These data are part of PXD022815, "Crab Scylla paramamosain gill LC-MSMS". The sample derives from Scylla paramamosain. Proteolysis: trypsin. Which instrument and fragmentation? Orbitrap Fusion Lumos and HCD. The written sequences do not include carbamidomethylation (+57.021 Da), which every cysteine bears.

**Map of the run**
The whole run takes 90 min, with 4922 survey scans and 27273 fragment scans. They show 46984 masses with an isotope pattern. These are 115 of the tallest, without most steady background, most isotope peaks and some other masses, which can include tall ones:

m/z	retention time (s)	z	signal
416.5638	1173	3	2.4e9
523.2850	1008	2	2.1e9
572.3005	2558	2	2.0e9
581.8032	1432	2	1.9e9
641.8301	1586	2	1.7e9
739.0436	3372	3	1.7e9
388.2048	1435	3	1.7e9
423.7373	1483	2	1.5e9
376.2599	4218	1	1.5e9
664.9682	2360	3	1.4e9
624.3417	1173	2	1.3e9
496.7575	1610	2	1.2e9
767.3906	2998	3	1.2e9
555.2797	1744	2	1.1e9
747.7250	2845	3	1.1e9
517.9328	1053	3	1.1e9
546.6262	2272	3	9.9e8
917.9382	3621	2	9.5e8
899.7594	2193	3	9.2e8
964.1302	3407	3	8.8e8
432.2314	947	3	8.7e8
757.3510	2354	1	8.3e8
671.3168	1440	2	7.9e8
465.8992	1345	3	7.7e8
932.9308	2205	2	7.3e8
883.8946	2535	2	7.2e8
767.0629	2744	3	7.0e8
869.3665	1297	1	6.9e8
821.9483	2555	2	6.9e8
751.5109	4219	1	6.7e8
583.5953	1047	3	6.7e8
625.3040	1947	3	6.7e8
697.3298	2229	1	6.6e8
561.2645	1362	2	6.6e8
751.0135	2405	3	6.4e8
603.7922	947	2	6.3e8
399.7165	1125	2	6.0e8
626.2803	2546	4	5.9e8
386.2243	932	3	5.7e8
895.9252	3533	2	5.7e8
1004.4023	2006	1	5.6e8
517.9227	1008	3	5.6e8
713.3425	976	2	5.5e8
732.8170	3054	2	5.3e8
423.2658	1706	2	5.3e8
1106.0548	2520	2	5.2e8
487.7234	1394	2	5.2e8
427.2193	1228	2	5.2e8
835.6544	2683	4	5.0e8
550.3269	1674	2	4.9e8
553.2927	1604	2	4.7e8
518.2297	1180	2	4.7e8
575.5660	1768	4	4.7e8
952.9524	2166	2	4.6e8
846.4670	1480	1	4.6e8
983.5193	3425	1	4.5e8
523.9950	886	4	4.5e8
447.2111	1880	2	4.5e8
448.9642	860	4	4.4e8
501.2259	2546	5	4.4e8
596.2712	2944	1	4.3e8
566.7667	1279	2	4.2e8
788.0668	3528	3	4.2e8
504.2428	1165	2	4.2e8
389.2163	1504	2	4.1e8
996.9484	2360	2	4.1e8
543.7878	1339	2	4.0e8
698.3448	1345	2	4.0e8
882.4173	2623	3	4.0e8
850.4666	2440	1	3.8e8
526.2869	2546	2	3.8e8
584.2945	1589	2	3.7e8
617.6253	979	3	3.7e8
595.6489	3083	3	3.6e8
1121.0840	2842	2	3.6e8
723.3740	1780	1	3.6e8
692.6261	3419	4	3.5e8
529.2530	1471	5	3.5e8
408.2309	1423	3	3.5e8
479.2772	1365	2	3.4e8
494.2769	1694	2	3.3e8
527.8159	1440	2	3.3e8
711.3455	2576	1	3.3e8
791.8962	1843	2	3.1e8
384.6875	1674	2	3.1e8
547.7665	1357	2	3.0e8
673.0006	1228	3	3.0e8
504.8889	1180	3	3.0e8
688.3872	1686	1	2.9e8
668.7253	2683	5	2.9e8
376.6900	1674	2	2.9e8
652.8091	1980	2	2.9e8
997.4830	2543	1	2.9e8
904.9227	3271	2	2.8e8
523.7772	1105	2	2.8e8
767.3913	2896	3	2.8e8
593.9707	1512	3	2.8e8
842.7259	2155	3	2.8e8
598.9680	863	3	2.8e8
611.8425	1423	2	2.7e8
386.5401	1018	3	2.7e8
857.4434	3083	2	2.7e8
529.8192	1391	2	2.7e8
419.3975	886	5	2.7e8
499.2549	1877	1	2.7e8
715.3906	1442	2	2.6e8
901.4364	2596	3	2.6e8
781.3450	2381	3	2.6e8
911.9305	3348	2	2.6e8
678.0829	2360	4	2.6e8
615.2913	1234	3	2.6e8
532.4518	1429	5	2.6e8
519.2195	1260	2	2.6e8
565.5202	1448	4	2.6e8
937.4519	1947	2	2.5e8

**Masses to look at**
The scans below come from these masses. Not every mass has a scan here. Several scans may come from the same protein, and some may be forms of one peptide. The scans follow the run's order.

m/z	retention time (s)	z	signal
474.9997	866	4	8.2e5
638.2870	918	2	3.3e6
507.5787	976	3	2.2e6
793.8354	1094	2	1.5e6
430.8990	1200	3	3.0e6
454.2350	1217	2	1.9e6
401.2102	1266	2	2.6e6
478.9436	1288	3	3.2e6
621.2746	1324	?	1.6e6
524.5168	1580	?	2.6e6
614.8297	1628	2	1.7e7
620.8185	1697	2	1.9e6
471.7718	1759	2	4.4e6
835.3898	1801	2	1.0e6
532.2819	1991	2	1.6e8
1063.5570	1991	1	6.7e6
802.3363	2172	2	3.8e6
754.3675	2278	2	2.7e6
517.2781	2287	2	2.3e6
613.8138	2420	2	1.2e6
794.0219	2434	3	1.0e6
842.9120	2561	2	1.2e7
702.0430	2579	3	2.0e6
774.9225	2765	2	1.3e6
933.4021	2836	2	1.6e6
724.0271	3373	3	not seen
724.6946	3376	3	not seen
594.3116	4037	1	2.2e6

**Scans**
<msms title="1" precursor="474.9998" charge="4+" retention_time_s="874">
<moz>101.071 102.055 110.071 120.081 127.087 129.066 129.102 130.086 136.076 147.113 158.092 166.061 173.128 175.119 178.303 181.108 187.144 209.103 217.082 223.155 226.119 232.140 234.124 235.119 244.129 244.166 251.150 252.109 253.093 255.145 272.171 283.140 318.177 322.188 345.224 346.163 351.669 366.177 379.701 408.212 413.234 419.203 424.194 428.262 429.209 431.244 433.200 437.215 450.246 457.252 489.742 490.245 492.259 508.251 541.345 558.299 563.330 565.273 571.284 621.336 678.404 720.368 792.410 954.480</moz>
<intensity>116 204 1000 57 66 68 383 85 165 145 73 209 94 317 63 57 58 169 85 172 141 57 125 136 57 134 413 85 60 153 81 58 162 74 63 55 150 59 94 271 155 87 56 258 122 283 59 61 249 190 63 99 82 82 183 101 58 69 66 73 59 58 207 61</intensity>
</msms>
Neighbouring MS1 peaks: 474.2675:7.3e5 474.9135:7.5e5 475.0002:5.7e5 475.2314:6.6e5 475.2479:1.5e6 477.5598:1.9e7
Fragment assignments:
y1 +R	175.119
y2 +G	232.140
y4 +PQ	457.252
y5 +T	558.299
y7 +PH	792.410
b2 +HL	251.150
b3 +A	322.188
b4 +Q	450.246
b5 +L	563.330
y1-NH3	158.092
a2	223.155
internal GAP	226.119
internal PQG	283.140
immonium Q	101.071
immonium H	110.071
Interpretation: HLAQLQAGGTGAPHTPQGR (confidence 98%)
Likely interfering peptide: IHDAIAHGYVEDEQGNK/4 at m/z 474.73, with y1 147.113, y3 318.177, b3 366.177, b4 437.215, b6 621.336

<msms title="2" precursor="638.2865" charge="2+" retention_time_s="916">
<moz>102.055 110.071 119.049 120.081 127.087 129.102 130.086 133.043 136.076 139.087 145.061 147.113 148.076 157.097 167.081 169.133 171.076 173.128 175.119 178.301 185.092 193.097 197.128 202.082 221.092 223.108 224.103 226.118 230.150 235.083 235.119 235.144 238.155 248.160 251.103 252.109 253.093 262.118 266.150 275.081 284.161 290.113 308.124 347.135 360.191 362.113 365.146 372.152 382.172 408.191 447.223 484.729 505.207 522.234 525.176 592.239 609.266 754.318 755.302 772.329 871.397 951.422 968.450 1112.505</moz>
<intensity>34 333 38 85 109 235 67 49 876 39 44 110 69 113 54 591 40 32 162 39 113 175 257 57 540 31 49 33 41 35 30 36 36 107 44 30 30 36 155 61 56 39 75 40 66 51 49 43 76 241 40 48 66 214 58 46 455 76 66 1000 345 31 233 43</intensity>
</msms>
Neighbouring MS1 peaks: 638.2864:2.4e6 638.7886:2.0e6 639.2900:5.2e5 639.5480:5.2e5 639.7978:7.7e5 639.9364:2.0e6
Fragment assignments:
y1 +K	147.113
y2 +T	248.160
y3 +C	408.191
y4 +N	522.234
y5 +S	609.266
y6 +Y	772.329
y7 +V	871.397
y8 +P	968.450
y8++	484.729
y10 +GS	1112.505
b2 +YG	221.092
b3 +S	308.124
y1-H2O	129.102
y1-NH3	130.086
y2-H2O	230.150
y4-NH3	505.207
y5-NH3	592.239
y6-H2O	754.318
y6-NH3	755.302
y8-NH3	951.422
b3-H2O	290.113
a2	193.097
internal GS	145.061
internal SP-CO	157.097
internal SP-H2O	167.081
internal PV-CO	169.133
internal SP	185.092
internal PV	197.128
internal SN	202.082
internal YS-CO	223.108
internal YS	251.103
internal SPV-H2O	266.150
internal NC	275.081
internal SPV	284.161
internal YSN-H2O	347.135
internal PVY	360.191
internal SNC	362.113
internal YSN	365.146
internal SPVY	447.223
internal YSNC	525.176
immonium C(cam)	133.043
immonium Y	136.076
Interpretation: YGSPVYSNCTK (confidence 99%)

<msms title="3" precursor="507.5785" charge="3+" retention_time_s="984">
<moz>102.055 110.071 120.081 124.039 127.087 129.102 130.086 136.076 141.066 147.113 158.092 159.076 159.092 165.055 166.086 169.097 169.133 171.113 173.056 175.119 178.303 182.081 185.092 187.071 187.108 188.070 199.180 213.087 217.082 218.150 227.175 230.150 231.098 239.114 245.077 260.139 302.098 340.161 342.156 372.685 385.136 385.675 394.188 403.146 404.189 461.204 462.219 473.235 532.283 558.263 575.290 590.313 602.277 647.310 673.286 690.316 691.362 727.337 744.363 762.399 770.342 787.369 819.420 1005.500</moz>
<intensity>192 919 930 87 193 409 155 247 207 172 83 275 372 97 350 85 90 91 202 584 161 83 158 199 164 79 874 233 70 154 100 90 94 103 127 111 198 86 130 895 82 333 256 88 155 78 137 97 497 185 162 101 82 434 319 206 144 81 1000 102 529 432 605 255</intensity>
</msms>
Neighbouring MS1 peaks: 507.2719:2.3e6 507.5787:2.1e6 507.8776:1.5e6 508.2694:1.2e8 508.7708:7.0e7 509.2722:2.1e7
Fragment assignments:
y1 +K	147.113
y2 +A	218.150
y4 +DE	462.219
y5 +K	590.313
y6 +T	691.362
y7 +A	762.399
y8 +G	819.420
y9 +W	1005.500
b2 +IG	171.113
y1-H2O	129.102
y1-NH3	130.086
immonium E	102.055
immonium W	159.092
Interpretation: IGDETWGATKDEAK (confidence 90%)

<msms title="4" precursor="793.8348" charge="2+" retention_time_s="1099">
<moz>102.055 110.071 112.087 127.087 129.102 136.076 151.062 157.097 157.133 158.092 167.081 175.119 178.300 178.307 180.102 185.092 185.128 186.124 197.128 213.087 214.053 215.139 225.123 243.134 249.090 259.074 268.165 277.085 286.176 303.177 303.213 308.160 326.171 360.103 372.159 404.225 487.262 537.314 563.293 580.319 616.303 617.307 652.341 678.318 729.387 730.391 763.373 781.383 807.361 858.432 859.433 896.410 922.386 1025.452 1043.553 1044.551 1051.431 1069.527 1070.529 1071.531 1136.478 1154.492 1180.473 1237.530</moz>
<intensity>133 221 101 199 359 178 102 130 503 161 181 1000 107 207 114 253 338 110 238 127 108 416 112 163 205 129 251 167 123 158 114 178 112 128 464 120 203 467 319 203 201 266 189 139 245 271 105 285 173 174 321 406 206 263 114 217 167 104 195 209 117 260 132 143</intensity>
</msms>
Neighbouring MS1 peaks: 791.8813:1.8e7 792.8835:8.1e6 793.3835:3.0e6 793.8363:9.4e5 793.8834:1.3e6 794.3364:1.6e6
Fragment assignments: no assignments
Interpretation: no reliable match

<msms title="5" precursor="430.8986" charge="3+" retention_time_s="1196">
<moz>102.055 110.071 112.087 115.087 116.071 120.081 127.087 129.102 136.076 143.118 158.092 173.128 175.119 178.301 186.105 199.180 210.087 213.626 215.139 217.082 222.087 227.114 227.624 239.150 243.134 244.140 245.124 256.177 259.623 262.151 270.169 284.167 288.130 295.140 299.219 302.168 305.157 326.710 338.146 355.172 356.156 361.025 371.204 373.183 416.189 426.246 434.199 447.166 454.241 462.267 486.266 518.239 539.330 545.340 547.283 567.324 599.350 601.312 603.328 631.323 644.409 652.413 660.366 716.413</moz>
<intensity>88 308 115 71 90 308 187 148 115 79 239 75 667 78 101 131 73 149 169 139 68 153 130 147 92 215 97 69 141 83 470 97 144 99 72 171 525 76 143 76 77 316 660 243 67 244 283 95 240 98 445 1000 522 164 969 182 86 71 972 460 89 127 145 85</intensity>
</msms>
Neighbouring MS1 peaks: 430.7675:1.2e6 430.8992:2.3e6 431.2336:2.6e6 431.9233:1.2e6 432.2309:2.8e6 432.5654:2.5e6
Fragment assignments: no assignments
Interpretation: unidentified

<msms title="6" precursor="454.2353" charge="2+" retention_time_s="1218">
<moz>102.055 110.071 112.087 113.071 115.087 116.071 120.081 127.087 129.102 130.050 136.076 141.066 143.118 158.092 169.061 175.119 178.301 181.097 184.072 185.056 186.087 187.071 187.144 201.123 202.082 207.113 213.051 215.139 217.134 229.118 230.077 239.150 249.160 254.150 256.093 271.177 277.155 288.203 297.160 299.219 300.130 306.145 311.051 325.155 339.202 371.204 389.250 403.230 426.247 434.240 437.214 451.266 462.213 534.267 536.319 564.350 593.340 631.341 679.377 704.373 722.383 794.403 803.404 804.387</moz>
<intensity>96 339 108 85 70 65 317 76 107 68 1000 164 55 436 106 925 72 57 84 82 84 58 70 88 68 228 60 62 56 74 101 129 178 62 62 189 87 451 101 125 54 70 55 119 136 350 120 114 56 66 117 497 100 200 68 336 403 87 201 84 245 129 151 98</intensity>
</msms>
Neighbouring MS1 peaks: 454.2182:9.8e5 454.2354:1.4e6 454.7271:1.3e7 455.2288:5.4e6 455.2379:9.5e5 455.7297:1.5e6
Fragment assignments:
y1 +R	175.119
y2 +I	288.203
y3 +T	389.250
y4 +F	536.319
y5 +G	593.340
y6 +E	722.383
b2 +NA	186.087
y2-NH3	271.177
y6-H2O	704.373
b2-NH3	169.061
a2	158.092
internal GFT	306.145
immonium E	102.055
immonium R-NH3	112.087
immonium F	120.081
Interpretation: NAEGFTIR (confidence 99%)

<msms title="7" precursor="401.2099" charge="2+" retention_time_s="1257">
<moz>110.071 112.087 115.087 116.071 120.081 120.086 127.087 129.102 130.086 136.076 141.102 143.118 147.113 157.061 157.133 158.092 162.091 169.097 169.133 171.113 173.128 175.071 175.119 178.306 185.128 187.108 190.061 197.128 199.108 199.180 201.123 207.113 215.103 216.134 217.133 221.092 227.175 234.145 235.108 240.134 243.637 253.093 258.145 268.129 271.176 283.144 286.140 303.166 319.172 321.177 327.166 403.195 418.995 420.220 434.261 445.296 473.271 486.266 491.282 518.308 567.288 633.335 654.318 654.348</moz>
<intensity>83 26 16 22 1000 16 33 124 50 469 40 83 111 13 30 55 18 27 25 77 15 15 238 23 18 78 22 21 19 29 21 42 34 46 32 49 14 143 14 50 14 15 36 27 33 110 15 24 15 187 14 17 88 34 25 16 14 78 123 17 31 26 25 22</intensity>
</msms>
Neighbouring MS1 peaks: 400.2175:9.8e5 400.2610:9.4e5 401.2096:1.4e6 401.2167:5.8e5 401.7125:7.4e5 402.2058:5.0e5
Fragment assignments:
y1 +K	147.113
y2 +S	234.145
y3 +S	321.177
y4 +L	434.261
y5 +G	491.282
y6 +Y	654.348
y1-H2O	129.102
y1-NH3	130.086
y2-H2O	216.134
y3-H2O	303.166
y5-H2O	473.271
a2	283.144
internal GL-CO	143.118
internal SS-H2O	157.061
internal GL	171.113
internal LS-CO	173.128
internal SS	175.071
internal LS	201.123
internal YG	221.092
internal GLS-H2O	240.134
internal GLS	258.145
immonium F	120.081
immonium Y	136.076
Interpretation: FYGLSSK (confidence 99%)

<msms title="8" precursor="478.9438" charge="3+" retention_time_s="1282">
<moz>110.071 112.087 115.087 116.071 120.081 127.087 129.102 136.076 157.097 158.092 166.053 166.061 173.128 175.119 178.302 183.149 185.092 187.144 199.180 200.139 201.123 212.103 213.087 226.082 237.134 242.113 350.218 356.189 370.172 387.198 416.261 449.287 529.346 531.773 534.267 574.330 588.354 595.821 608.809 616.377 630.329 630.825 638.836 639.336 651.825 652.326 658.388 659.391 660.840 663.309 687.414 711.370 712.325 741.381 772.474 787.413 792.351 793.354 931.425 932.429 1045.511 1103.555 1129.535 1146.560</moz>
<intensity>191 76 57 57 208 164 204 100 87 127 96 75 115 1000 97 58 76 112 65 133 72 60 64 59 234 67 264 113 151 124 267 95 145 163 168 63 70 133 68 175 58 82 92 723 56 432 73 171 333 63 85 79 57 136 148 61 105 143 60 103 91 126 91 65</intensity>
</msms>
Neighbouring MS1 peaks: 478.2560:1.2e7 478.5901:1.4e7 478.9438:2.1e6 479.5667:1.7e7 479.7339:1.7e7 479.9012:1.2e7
Fragment assignments:
y1 +R	175.119
y4 +GLA	416.261
y5 +L	529.346
y6 +S	616.377
b2 +VH	237.134
b3 +I	350.218
b4 +V	449.287
y1-NH3	158.092
immonium H	110.071
immonium R-NH3	112.087
Interpretation: VHIVQNQSLGLAR (confidence 99%)

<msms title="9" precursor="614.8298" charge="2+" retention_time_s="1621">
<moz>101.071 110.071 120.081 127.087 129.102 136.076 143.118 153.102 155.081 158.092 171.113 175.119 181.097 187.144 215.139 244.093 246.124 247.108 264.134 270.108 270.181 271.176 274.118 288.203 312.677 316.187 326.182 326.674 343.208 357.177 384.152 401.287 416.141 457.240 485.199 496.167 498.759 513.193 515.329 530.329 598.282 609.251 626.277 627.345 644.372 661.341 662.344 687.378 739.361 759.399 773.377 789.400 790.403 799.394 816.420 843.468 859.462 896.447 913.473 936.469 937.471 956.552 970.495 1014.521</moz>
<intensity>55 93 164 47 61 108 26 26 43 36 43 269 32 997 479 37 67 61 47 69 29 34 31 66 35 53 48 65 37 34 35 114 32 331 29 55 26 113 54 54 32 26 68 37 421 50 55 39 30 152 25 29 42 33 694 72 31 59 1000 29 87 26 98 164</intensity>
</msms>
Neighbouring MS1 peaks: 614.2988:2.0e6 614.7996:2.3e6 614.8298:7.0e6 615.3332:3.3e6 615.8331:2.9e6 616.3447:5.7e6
Fragment assignments:
y1 +R	175.119
y2 +I	288.203
y3 +I	401.287
y4 +E	530.329
y5 +N	644.372
y6 +D	759.399
y7 +G	816.420
y8 +P	913.473
y8++	457.240
y9 +T	1014.521
b2 +TL	215.139
b3 +T	316.187
y1-NH3	158.092
y2-NH3	271.176
y5-NH3	627.345
y7-NH3	799.394
y8-NH3	896.447
y9-H2O++	498.759
a2	187.144
internal PG-CO	127.087
internal PG	155.081
internal NE	244.093
internal PGD	270.108
internal NEI	357.177
internal PGDN	384.152
internal GDNE	416.141
internal PGDNE	513.193
internal PGDNEI	626.277
Interpretation: TLTPGDNEIIR (confidence 99%)

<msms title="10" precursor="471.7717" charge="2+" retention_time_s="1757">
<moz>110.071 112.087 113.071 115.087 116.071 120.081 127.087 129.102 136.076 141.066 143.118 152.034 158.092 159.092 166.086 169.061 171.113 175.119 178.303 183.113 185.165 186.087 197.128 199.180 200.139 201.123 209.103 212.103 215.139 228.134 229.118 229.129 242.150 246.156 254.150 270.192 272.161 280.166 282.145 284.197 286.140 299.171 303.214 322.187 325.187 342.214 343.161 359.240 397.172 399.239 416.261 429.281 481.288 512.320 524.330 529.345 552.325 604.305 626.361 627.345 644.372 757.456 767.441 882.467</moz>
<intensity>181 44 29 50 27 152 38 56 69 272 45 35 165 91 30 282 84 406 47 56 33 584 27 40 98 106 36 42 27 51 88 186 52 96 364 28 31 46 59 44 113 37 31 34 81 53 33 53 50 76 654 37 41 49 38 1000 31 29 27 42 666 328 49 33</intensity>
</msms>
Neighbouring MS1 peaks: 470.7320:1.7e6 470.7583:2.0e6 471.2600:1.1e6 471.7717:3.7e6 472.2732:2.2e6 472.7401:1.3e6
Fragment assignments:
y1 +R	175.119
y2 +A	246.156
y3 +L	359.240
y4 +G	416.261
y5 +I	529.345
y6 +D	644.372
y7 +L	757.456
b2 +AN	186.087
b3 +L	299.171
y2-NH3	229.129
y3-NH3	342.214
y4-NH3	399.239
y5-NH3	512.320
y6-H2O	626.361
y6-NH3	627.345
b2-NH3	169.061
b3-NH3	282.145
b4-NH3	397.172
a2	158.092
internal IG-CO	143.118
internal IG	171.113
internal NL-CO	200.139
internal LD-CO	201.123
internal NL	228.134
internal LD	229.118
internal GLA	242.150
internal IGL	284.197
internal DIG	286.140
internal NLD	343.161
immonium R-NH3	112.087
Interpretation: ANLDIGLAR (confidence 99%)

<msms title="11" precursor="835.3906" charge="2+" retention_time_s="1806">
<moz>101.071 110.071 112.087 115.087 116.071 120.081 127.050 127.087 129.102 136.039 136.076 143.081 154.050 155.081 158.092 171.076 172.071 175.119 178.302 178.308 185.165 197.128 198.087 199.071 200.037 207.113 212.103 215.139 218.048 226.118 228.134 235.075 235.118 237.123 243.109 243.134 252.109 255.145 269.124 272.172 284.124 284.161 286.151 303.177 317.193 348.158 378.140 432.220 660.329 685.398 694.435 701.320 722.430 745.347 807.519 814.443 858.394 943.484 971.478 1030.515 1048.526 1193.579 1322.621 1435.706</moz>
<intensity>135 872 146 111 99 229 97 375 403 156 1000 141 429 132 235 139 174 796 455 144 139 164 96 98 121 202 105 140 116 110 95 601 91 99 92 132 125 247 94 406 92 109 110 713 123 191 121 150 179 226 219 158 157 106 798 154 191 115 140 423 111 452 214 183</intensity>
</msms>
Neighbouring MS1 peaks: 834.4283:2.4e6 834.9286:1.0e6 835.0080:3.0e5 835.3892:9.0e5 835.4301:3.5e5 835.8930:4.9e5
Fragment assignments:
y1 +R	175.119
y2 +P	272.172
y6	685.398
y7 +E	814.443
y8 +E	943.484
y9 +S	1030.515
y10 +Y	1193.579
y11 +E	1322.621
y12 +L	1435.706
b2 +SM[Oxidation]	235.075
b3 +L	348.158
y1-NH3	158.092
y2-NH3	255.145
b2-CH4SO	171.076
b3-CH4SO	284.161
immonium Q	101.071
immonium R-NH3	112.087
immonium Y	136.076
Interpretation: SM[Oxidation]LEYSEESVQVPR (confidence 99%)

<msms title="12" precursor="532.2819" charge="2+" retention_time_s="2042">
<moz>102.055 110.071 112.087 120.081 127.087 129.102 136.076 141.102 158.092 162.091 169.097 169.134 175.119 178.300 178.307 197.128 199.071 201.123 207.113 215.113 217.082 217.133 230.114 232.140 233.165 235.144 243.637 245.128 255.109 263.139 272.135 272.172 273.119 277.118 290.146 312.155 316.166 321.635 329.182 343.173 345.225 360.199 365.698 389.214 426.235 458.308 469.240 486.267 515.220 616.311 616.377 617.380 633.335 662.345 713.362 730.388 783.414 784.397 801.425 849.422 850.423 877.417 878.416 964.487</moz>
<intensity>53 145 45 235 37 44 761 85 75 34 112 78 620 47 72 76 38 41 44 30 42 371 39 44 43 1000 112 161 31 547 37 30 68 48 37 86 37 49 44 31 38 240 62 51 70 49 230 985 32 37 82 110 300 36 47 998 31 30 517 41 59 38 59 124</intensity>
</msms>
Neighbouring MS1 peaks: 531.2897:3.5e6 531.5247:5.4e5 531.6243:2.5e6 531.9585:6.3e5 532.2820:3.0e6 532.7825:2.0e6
Fragment assignments:
y1 +R	175.119
y2 +D	290.146
y3 +V	389.214
y4 +P	486.267
y4++	243.637
y5 +F	633.335
y6 +P	730.388
y6++	365.698
y7 +A	801.425
y8 +Y	964.487
b2 +VY	263.139
y1-NH3	158.092
y2-H2O	272.135
y2-NH3	273.119
y4-NH3	469.240
y5-NH3	616.311
y6-NH3	713.362
y7-H2O	783.414
y7-NH3	784.397
b2-H2O	245.128
b3-H2O	316.166
a2	235.144
internal AP-CO	141.102
internal AP	169.097
internal PV-CO	169.134
internal PV	197.128
internal PVD	312.155
immonium R-NH3	112.087
immonium F	120.081
immonium Y	136.076
Interpretation: VYAPFPVDR (confidence 99%)

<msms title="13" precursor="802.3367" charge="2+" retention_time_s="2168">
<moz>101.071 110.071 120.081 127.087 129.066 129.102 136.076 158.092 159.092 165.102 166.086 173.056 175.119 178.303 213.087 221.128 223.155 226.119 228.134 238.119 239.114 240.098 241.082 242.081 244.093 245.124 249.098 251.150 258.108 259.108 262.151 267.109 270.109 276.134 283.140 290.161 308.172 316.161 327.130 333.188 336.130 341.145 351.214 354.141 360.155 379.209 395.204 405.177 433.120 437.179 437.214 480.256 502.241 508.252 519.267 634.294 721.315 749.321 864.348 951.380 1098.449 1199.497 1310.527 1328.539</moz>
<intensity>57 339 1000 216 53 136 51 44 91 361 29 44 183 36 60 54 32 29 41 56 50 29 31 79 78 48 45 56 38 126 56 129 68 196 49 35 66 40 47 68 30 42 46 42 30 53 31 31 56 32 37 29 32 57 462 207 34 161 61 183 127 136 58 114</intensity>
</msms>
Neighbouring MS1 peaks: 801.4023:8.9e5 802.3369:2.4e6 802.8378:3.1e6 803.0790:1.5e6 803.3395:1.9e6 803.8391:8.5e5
Fragment assignments:
y1 +R	175.119
y2 +S	262.151
y3 +A	333.188
y4 +W	519.267
y5 +D	634.294
y6 +D	749.321
y7 +D	864.348
y8 +S	951.380
y9 +F	1098.449
y10 +T	1199.497
y11 +E	1328.539
b2 +FQ	276.134
b3 +E	405.177
y1-NH3	158.092
y2-NH3	245.124
y3-NH3	316.161
y4-NH3	502.241
y11-H2O	1310.527
b2-NH3	259.108
internal QE-H2O	240.098
internal QE	258.108
internal SDDD	433.120
immonium Q	101.071
immonium F	120.081
immonium W	159.092
Interpretation: FQETFSDDDWASR (confidence 99%)

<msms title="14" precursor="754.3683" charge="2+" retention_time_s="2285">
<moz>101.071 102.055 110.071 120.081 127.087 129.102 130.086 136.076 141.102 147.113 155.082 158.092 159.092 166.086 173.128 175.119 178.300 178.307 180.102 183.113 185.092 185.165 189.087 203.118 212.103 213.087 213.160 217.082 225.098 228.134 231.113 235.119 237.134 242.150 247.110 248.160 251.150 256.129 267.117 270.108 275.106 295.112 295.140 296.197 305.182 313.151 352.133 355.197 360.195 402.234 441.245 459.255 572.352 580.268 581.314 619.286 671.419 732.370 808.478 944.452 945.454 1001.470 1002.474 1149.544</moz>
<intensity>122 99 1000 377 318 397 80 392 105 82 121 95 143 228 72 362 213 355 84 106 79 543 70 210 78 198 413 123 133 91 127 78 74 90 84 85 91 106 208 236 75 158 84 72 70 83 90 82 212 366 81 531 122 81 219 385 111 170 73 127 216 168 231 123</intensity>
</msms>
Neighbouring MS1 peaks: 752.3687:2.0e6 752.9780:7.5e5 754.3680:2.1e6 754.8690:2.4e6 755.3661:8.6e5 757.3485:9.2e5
Fragment assignments:
y1 +K	147.113
y2 +T	248.160
y3 +G	305.182
y4 +P	402.234
y5 +G	459.255
y6 +C	619.286
y7 +I	732.370
y9 +PD	944.452
y10 +G	1001.470
b2 +LV	213.160
b3 +M[Oxidation]	360.195
y1-H2O	129.102
y1-NH3	130.086
y5-H2O	441.245
b3-CH4SO	296.197
a2	185.165
internal GPG	212.103
internal PGT	256.129
internal GPD	270.108
internal GPGT	313.151
internal M[Oxidation]FG	352.133
immonium F	120.081
Interpretation: LVM[Oxidation]FGPDICGPGTK (confidence 99%)

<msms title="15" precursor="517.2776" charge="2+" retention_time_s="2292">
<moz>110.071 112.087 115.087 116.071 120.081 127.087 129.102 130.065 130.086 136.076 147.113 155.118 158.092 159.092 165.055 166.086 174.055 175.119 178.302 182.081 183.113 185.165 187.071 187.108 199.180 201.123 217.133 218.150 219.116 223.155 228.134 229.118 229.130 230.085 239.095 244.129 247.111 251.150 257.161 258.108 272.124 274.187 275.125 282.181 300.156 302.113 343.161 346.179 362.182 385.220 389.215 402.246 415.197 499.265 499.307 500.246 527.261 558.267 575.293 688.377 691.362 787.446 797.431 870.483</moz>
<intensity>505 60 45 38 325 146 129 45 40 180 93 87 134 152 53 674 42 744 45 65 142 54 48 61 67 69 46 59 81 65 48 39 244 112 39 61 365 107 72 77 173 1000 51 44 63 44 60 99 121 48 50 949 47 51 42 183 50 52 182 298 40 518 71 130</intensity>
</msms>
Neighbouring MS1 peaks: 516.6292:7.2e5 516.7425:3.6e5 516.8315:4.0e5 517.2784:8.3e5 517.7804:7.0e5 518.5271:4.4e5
Fragment assignments:
y1 +R	175.119
y2 +V	274.187
y3 +D	389.215
y4 +W	575.293
y5 +I	688.377
y6 +V	787.446
b2 +VM[Oxidation]	247.111
b3 +V	346.179
y1-NH3	158.092
y2-NH3	257.161
y4-NH3	558.267
y6-H2O++	385.220
y7-CH4SO	870.483
b2-CH4SO	183.113
b3-CH4SO	282.181
a2	219.116
internal IWD	415.197
immonium R-NH3	112.087
immonium W	159.092
Interpretation: VM[Oxidation]VIWDVR (confidence 95%)

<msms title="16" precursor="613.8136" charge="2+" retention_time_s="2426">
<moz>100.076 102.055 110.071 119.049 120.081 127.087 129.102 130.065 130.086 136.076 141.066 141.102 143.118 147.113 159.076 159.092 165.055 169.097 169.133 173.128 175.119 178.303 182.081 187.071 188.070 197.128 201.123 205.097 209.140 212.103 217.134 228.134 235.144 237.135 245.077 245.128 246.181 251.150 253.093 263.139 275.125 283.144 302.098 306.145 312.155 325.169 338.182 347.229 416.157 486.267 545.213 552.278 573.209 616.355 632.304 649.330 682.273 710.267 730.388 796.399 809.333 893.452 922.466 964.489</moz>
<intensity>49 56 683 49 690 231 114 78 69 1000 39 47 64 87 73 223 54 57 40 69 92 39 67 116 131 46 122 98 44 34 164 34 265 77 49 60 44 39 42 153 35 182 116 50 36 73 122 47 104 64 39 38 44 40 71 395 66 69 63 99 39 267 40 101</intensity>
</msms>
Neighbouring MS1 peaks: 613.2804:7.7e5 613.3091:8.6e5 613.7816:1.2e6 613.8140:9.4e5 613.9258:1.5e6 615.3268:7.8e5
Against scan 12, this peptide measures about 163.06 Da heavier. The peaks in common include scan 12's b2. Moved by the same mass, divided by the ion's charge: scan 12's y1 to 338.182 (y2 here), y3 to 552.278 (y4 here), y4 to 649.330 (y5 here), y4++ to 325.169 (y5++ here), y5 to 796.399 (y6 here).
Fragment assignments:
y1 +Y	182.081
y2 +R	338.182
y4 +VD	552.278
y5 +P	649.330
y5++	325.169
y6 +F	796.399
y7 +P	893.452
y8 +A	964.489
b2 +VY	263.139
y5-NH3	632.304
b2-H2O	245.128
a2	235.144
internal AP-CO	141.102
internal AP	169.097
internal PV-CO	169.133
internal PV	197.128
internal PVD	312.155
immonium F	120.081
immonium Y	136.076
Interpretation: VYAPFPVDRY (confidence 99%)

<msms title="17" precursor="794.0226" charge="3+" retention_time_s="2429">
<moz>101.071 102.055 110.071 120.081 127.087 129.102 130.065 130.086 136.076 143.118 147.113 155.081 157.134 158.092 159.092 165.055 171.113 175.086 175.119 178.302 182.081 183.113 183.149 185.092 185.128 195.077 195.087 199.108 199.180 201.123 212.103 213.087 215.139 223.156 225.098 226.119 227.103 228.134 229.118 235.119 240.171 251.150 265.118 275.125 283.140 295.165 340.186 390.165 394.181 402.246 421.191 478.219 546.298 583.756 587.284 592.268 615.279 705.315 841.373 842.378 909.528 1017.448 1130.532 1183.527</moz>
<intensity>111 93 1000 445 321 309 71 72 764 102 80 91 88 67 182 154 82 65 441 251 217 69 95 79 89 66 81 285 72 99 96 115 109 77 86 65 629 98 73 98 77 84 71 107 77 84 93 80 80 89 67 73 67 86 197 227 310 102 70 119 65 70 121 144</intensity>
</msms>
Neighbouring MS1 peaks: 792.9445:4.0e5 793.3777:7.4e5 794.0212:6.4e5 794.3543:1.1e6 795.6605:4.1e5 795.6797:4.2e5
Fragment assignments:
y1 +Y	182.081
y2 +L	295.165
b2 +GP	155.081
b4 +WH	478.219
b5 +H	615.279
b7 +PE	841.373
b7++	421.191
b10 +IDN	1183.527
b10++	592.268
b12++ +PE	705.315
b10-NH3++	583.756
a2	127.087
a5	587.284
internal PEI	340.186
internal PEY	390.165
immonium E	102.055
immonium H	110.071
immonium Y	136.076
immonium W	159.092
Interpretation: GPWHHPEIDNPEYTADPELY (confidence 90%)

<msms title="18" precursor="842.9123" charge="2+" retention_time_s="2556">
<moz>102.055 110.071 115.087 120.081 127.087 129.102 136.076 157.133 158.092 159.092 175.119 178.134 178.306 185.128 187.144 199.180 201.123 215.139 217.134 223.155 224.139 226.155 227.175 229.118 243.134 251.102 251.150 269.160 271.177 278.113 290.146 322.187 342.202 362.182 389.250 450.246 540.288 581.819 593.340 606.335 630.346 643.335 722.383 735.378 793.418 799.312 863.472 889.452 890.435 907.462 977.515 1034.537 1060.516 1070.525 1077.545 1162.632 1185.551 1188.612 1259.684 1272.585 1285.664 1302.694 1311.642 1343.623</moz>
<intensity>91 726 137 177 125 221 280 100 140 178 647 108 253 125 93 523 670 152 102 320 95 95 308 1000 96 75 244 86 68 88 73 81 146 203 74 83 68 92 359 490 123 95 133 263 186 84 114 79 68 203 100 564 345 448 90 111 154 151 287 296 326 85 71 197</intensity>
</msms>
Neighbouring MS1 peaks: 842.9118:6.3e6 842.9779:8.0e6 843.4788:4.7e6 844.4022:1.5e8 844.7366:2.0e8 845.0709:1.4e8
Compared with scan 6, this peptide measures about 777.35 Da heavier. Shared peaks include that scan's y1, y3, y5 and y6.
Fragment assignments:
y1 +R	175.119
y3 +TI	389.250
y5 +GF	593.340
y6 +E	722.383
y7 +A	793.418
y8 +N	907.462
y9 +Y	1070.525
y10 +D	1185.551
y11 +S	1272.585
y12 +A	1343.623
b2 +VE	229.118
b3 +L	342.202
y1-NH3	158.092
y2-NH3	271.177
y8-H2O	889.452
y8-NH3	890.435
a2	201.123
immonium E	102.055
immonium F	120.081
immonium Y	136.076
Interpretation: VELASDYNAEGFTIR (confidence 99%)

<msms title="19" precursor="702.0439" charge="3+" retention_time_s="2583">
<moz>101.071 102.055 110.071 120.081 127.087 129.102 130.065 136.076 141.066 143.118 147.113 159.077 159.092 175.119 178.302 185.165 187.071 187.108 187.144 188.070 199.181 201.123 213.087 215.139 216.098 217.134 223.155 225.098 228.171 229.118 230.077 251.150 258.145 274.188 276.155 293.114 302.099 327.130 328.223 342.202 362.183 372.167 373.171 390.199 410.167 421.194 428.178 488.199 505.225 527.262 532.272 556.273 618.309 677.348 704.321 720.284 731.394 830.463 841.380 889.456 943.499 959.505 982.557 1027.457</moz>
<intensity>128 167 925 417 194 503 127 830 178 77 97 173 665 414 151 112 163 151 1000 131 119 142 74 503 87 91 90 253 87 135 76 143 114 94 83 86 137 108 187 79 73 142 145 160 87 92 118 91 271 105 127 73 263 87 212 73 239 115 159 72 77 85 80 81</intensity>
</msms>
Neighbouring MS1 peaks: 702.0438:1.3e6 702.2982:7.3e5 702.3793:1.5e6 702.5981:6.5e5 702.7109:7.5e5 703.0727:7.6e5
Fragment assignments:
y1 +K	147.113
y2 +E	276.155
y3 +N	390.199
y4 +D	505.225
y5 +I	618.309
y6 +L	731.394
y7 +V	830.463
y8 +E	959.505
b2 +TL	215.139
b3 +I	328.223
b9	982.557
y1-H2O	129.102
y2-H2O	258.145
y3-NH3	373.171
y4-NH3	488.199
a2	187.144
internal PDN	327.130
internal EVL	342.202
internal PDNT	428.178
internal PDNTYE	720.284
immonium E	102.055
immonium Y	136.076
Interpretation: TLIVKPDNTYEVLIDNEK (confidence 99%)

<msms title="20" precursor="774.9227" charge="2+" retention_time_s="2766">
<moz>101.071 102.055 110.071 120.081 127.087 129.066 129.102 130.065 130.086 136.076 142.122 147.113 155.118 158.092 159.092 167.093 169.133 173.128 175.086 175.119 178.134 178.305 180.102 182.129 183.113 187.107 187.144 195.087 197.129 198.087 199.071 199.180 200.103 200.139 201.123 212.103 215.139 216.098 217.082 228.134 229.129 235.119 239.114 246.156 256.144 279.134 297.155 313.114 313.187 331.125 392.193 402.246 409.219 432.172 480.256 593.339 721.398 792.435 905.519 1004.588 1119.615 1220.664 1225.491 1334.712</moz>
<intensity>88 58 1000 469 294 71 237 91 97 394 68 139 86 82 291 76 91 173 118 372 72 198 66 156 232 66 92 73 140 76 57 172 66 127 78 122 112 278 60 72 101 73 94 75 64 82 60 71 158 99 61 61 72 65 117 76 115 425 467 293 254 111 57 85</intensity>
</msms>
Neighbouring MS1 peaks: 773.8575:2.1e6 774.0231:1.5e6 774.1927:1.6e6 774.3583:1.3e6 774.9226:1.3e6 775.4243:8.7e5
Fragment assignments:
y1 +R	175.119
y2 +A	246.156
y3 +Y	409.219
y4 +A	480.256
y5 +I	593.339
y6 +Q	721.398
y7 +A	792.435
y8 +I	905.519
y9 +V	1004.588
y10 +D	1119.615
y11 +T	1220.664
y12 +N	1334.712
b2 +LT	215.139
y1-NH3	158.092
y2-NH3	229.129
y3-NH3	392.193
b2-H2O	197.129
a2	187.144
internal NTD-H2O	313.114
internal IAQ	313.187
internal NTD	331.125
internal TNTD	432.172
immonium Q	101.071
immonium Y	136.076
Interpretation: LTNTDVIAQIAYAR (confidence 99%)

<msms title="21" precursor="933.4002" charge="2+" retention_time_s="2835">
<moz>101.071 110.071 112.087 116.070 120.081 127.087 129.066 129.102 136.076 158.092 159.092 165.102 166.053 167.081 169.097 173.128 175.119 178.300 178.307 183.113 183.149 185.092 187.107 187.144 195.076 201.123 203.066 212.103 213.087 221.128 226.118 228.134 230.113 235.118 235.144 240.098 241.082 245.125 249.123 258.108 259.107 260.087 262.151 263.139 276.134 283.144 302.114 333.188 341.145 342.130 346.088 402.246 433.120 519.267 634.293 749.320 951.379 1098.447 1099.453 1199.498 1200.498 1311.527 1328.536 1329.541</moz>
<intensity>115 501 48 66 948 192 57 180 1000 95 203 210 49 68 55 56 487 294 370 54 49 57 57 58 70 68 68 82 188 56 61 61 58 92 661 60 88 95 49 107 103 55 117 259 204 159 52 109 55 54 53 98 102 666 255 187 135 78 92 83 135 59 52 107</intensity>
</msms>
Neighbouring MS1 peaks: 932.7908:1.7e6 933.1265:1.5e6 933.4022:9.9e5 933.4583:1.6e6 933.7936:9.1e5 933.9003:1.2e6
Against scan 13, the neutral mass is about 262.13 Da heavier. Shared peaks include that scan's y3, y4, y5, y6, y8, y9, y10 and y11.
Fragment assignments:
y1 +R	175.119
y2 +S	262.151
y3 +A	333.188
y4 +W	519.267
y5 +D	634.293
y6 +D	749.320
y8 +SD	951.379
y9 +F	1098.447
y10 +T	1199.498
y11 +E	1328.536
b2 +VY	263.139
y1-NH3	158.092
a2	235.144
internal SD	203.066
internal TF-CO	221.128
internal QE-CO	230.113
internal QE-H2O	240.098
internal TF	249.123
internal QE	258.108
internal FQ	276.134
internal DW	302.114
internal DDD	346.088
internal SDDD	433.120
immonium Q	101.071
immonium R-NH3	112.087
immonium F	120.081
immonium Y	136.076
immonium W	159.092
y9 iso1	1099.453
Interpretation: VYFQETFSDDDWASR (confidence 99%)

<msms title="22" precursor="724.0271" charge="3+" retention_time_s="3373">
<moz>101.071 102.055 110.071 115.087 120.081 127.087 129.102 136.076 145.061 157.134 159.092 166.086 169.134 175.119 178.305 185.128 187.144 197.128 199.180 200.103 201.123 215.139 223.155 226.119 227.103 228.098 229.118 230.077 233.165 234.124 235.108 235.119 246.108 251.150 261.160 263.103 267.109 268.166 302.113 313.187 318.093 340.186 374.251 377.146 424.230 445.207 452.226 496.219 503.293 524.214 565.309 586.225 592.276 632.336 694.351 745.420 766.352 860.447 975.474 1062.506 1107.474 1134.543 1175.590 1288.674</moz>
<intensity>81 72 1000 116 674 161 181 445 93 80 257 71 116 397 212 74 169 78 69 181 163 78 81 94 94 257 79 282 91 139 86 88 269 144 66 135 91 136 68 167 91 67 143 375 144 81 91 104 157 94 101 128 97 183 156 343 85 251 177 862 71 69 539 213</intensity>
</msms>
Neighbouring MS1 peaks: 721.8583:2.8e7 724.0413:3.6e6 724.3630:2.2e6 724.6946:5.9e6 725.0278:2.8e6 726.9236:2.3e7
Fragment assignments:
y1 +R	175.119
y3 +AK	374.251
y4 +E	503.293
y5 +E	632.336
y6 +I	745.420
y7 +D	860.447
y8 +D	975.474
y9 +S	1062.506
y10 +I	1175.590
y11 +L	1288.674
b2 +SG	145.061
b3 +T	246.108
b3-H2O	228.098
internal SDD	318.093
internal FDN	377.146
internal FDNF	524.214
immonium E	102.055
immonium F	120.081
Interpretation: SGTIFDNFLISDDIEEAKR (confidence 99%)

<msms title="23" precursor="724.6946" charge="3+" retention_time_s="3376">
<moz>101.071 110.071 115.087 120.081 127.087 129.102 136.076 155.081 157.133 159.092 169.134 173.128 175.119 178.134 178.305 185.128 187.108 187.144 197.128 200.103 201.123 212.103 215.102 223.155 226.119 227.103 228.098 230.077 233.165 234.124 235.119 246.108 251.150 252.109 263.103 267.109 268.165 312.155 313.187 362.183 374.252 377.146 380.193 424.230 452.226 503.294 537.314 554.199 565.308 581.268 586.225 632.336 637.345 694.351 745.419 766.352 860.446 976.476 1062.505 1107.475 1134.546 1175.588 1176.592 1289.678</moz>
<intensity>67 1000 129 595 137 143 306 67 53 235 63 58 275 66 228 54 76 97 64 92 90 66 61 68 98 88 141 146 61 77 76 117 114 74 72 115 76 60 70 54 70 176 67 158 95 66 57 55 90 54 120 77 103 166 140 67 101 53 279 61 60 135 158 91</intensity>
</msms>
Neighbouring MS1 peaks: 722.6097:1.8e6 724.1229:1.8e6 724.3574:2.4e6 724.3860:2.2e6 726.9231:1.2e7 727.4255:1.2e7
Fragment assignments:
y1 +R	175.119
y3 +AK	374.252
y4 +E	503.294
y5 +E	632.336
y6 +I	745.419
y7 +D	860.446
y9 +SD	1062.505
y10 +I	1175.588
b3 +SGT	246.108
b3-H2O	228.098
internal FDN	377.146
immonium F	120.081
y10 iso1	1176.592
Interpretation: SGTIFDNFLISDDIEEAKR with an M+2 precursor (confidence 99%)

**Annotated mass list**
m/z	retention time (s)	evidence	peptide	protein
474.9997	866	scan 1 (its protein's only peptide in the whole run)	HLAQLQAGGTGAPHTPQGR	Dynein light intermediate chain (A0AAW0TA34) (rests on one peptide)
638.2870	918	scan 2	YGSPVYSNCTK	Uncharacterized protein (D2DSY8)
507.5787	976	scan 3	IGDETWGATKDEAK	CRT
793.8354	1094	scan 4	unassigned	-
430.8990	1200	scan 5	unassigned	-
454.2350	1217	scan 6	NAEGFTIR	Uncharacterized protein (D2DSY8)
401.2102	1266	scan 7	FYGLSSK	CRT
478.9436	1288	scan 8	VHIVQNQSLGLAR	Uncharacterized protein (D2DSX2)
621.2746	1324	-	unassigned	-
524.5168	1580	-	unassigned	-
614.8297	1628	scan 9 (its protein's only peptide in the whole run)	TLTPGDNEIIR	Uncharacterized protein (A0AAW0UIV2) (rests on one peptide)
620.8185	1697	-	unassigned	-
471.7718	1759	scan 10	ANLDIGLAR	Large ribosomal subunit protein uL18 (A0AAW0UGN9)
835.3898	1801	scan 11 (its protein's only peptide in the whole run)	SM[Oxidation]LEYSEESVQVPR	K Homology domain-containing protein (A0AAW0TQ10) (rests on one peptide)
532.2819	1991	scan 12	VYAPFPVDR	Uncharacterized protein (D2DSY8)
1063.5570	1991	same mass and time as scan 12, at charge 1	VYAPFPVDR	Uncharacterized protein (D2DSY8)
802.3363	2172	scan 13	FQETFSDDDWASR	CRT
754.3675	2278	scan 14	LVM[Oxidation]FGPDICGPGTK	CRT
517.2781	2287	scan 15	VM[Oxidation]VIWDVR	Uncharacterized protein (D2DSX2)
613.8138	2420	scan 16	VYAPFPVDRY	Uncharacterized protein (D2DSY8)
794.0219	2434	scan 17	GPWHHPEIDNPEYTADPELY	CRT
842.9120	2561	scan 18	VELASDYNAEGFTIR	Uncharacterized protein (D2DSY8)
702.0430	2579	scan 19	TLIVKPDNTYEVLIDNEK	CRT
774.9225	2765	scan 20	LTNTDVIAQIAYAR	Large ribosomal subunit protein uL18 (A0AAW0UGN9)
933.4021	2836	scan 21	VYFQETFSDDDWASR	CRT
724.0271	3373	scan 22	SGTIFDNFLISDDIEEAKR	CRT
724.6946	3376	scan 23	SGTIFDNFLISDDIEEAKR with an M+2 precursor	CRT
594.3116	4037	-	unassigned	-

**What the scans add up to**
- Scans 2, 6, 12, 16 and 18: 5 peptides of Uncharacterized protein (D2DSY8). These scans cover residues 9-43 of its 129 residues.
- Scans 3, 7, 13, 14, 17, 19, 21, 22 and 23: 8 peptides of Calreticulin (CRT, V9I2Z1). These scans cover residues 19-33, 72-78, 127-140, 171-188, 285-304 and 321-353 of its 406 residues.
- Scans 8 and 15: 2 peptides of Uncharacterized protein (D2DSX2). These scans cover residues 1-13 and 144-151 of its 227 residues.
- Scans 10 and 20: 2 peptides of Large ribosomal subunit protein uL18 (O3P69_003432, A0AAW0UGN9). These scans cover residues 55-68 and 144-152 of its 305 residues.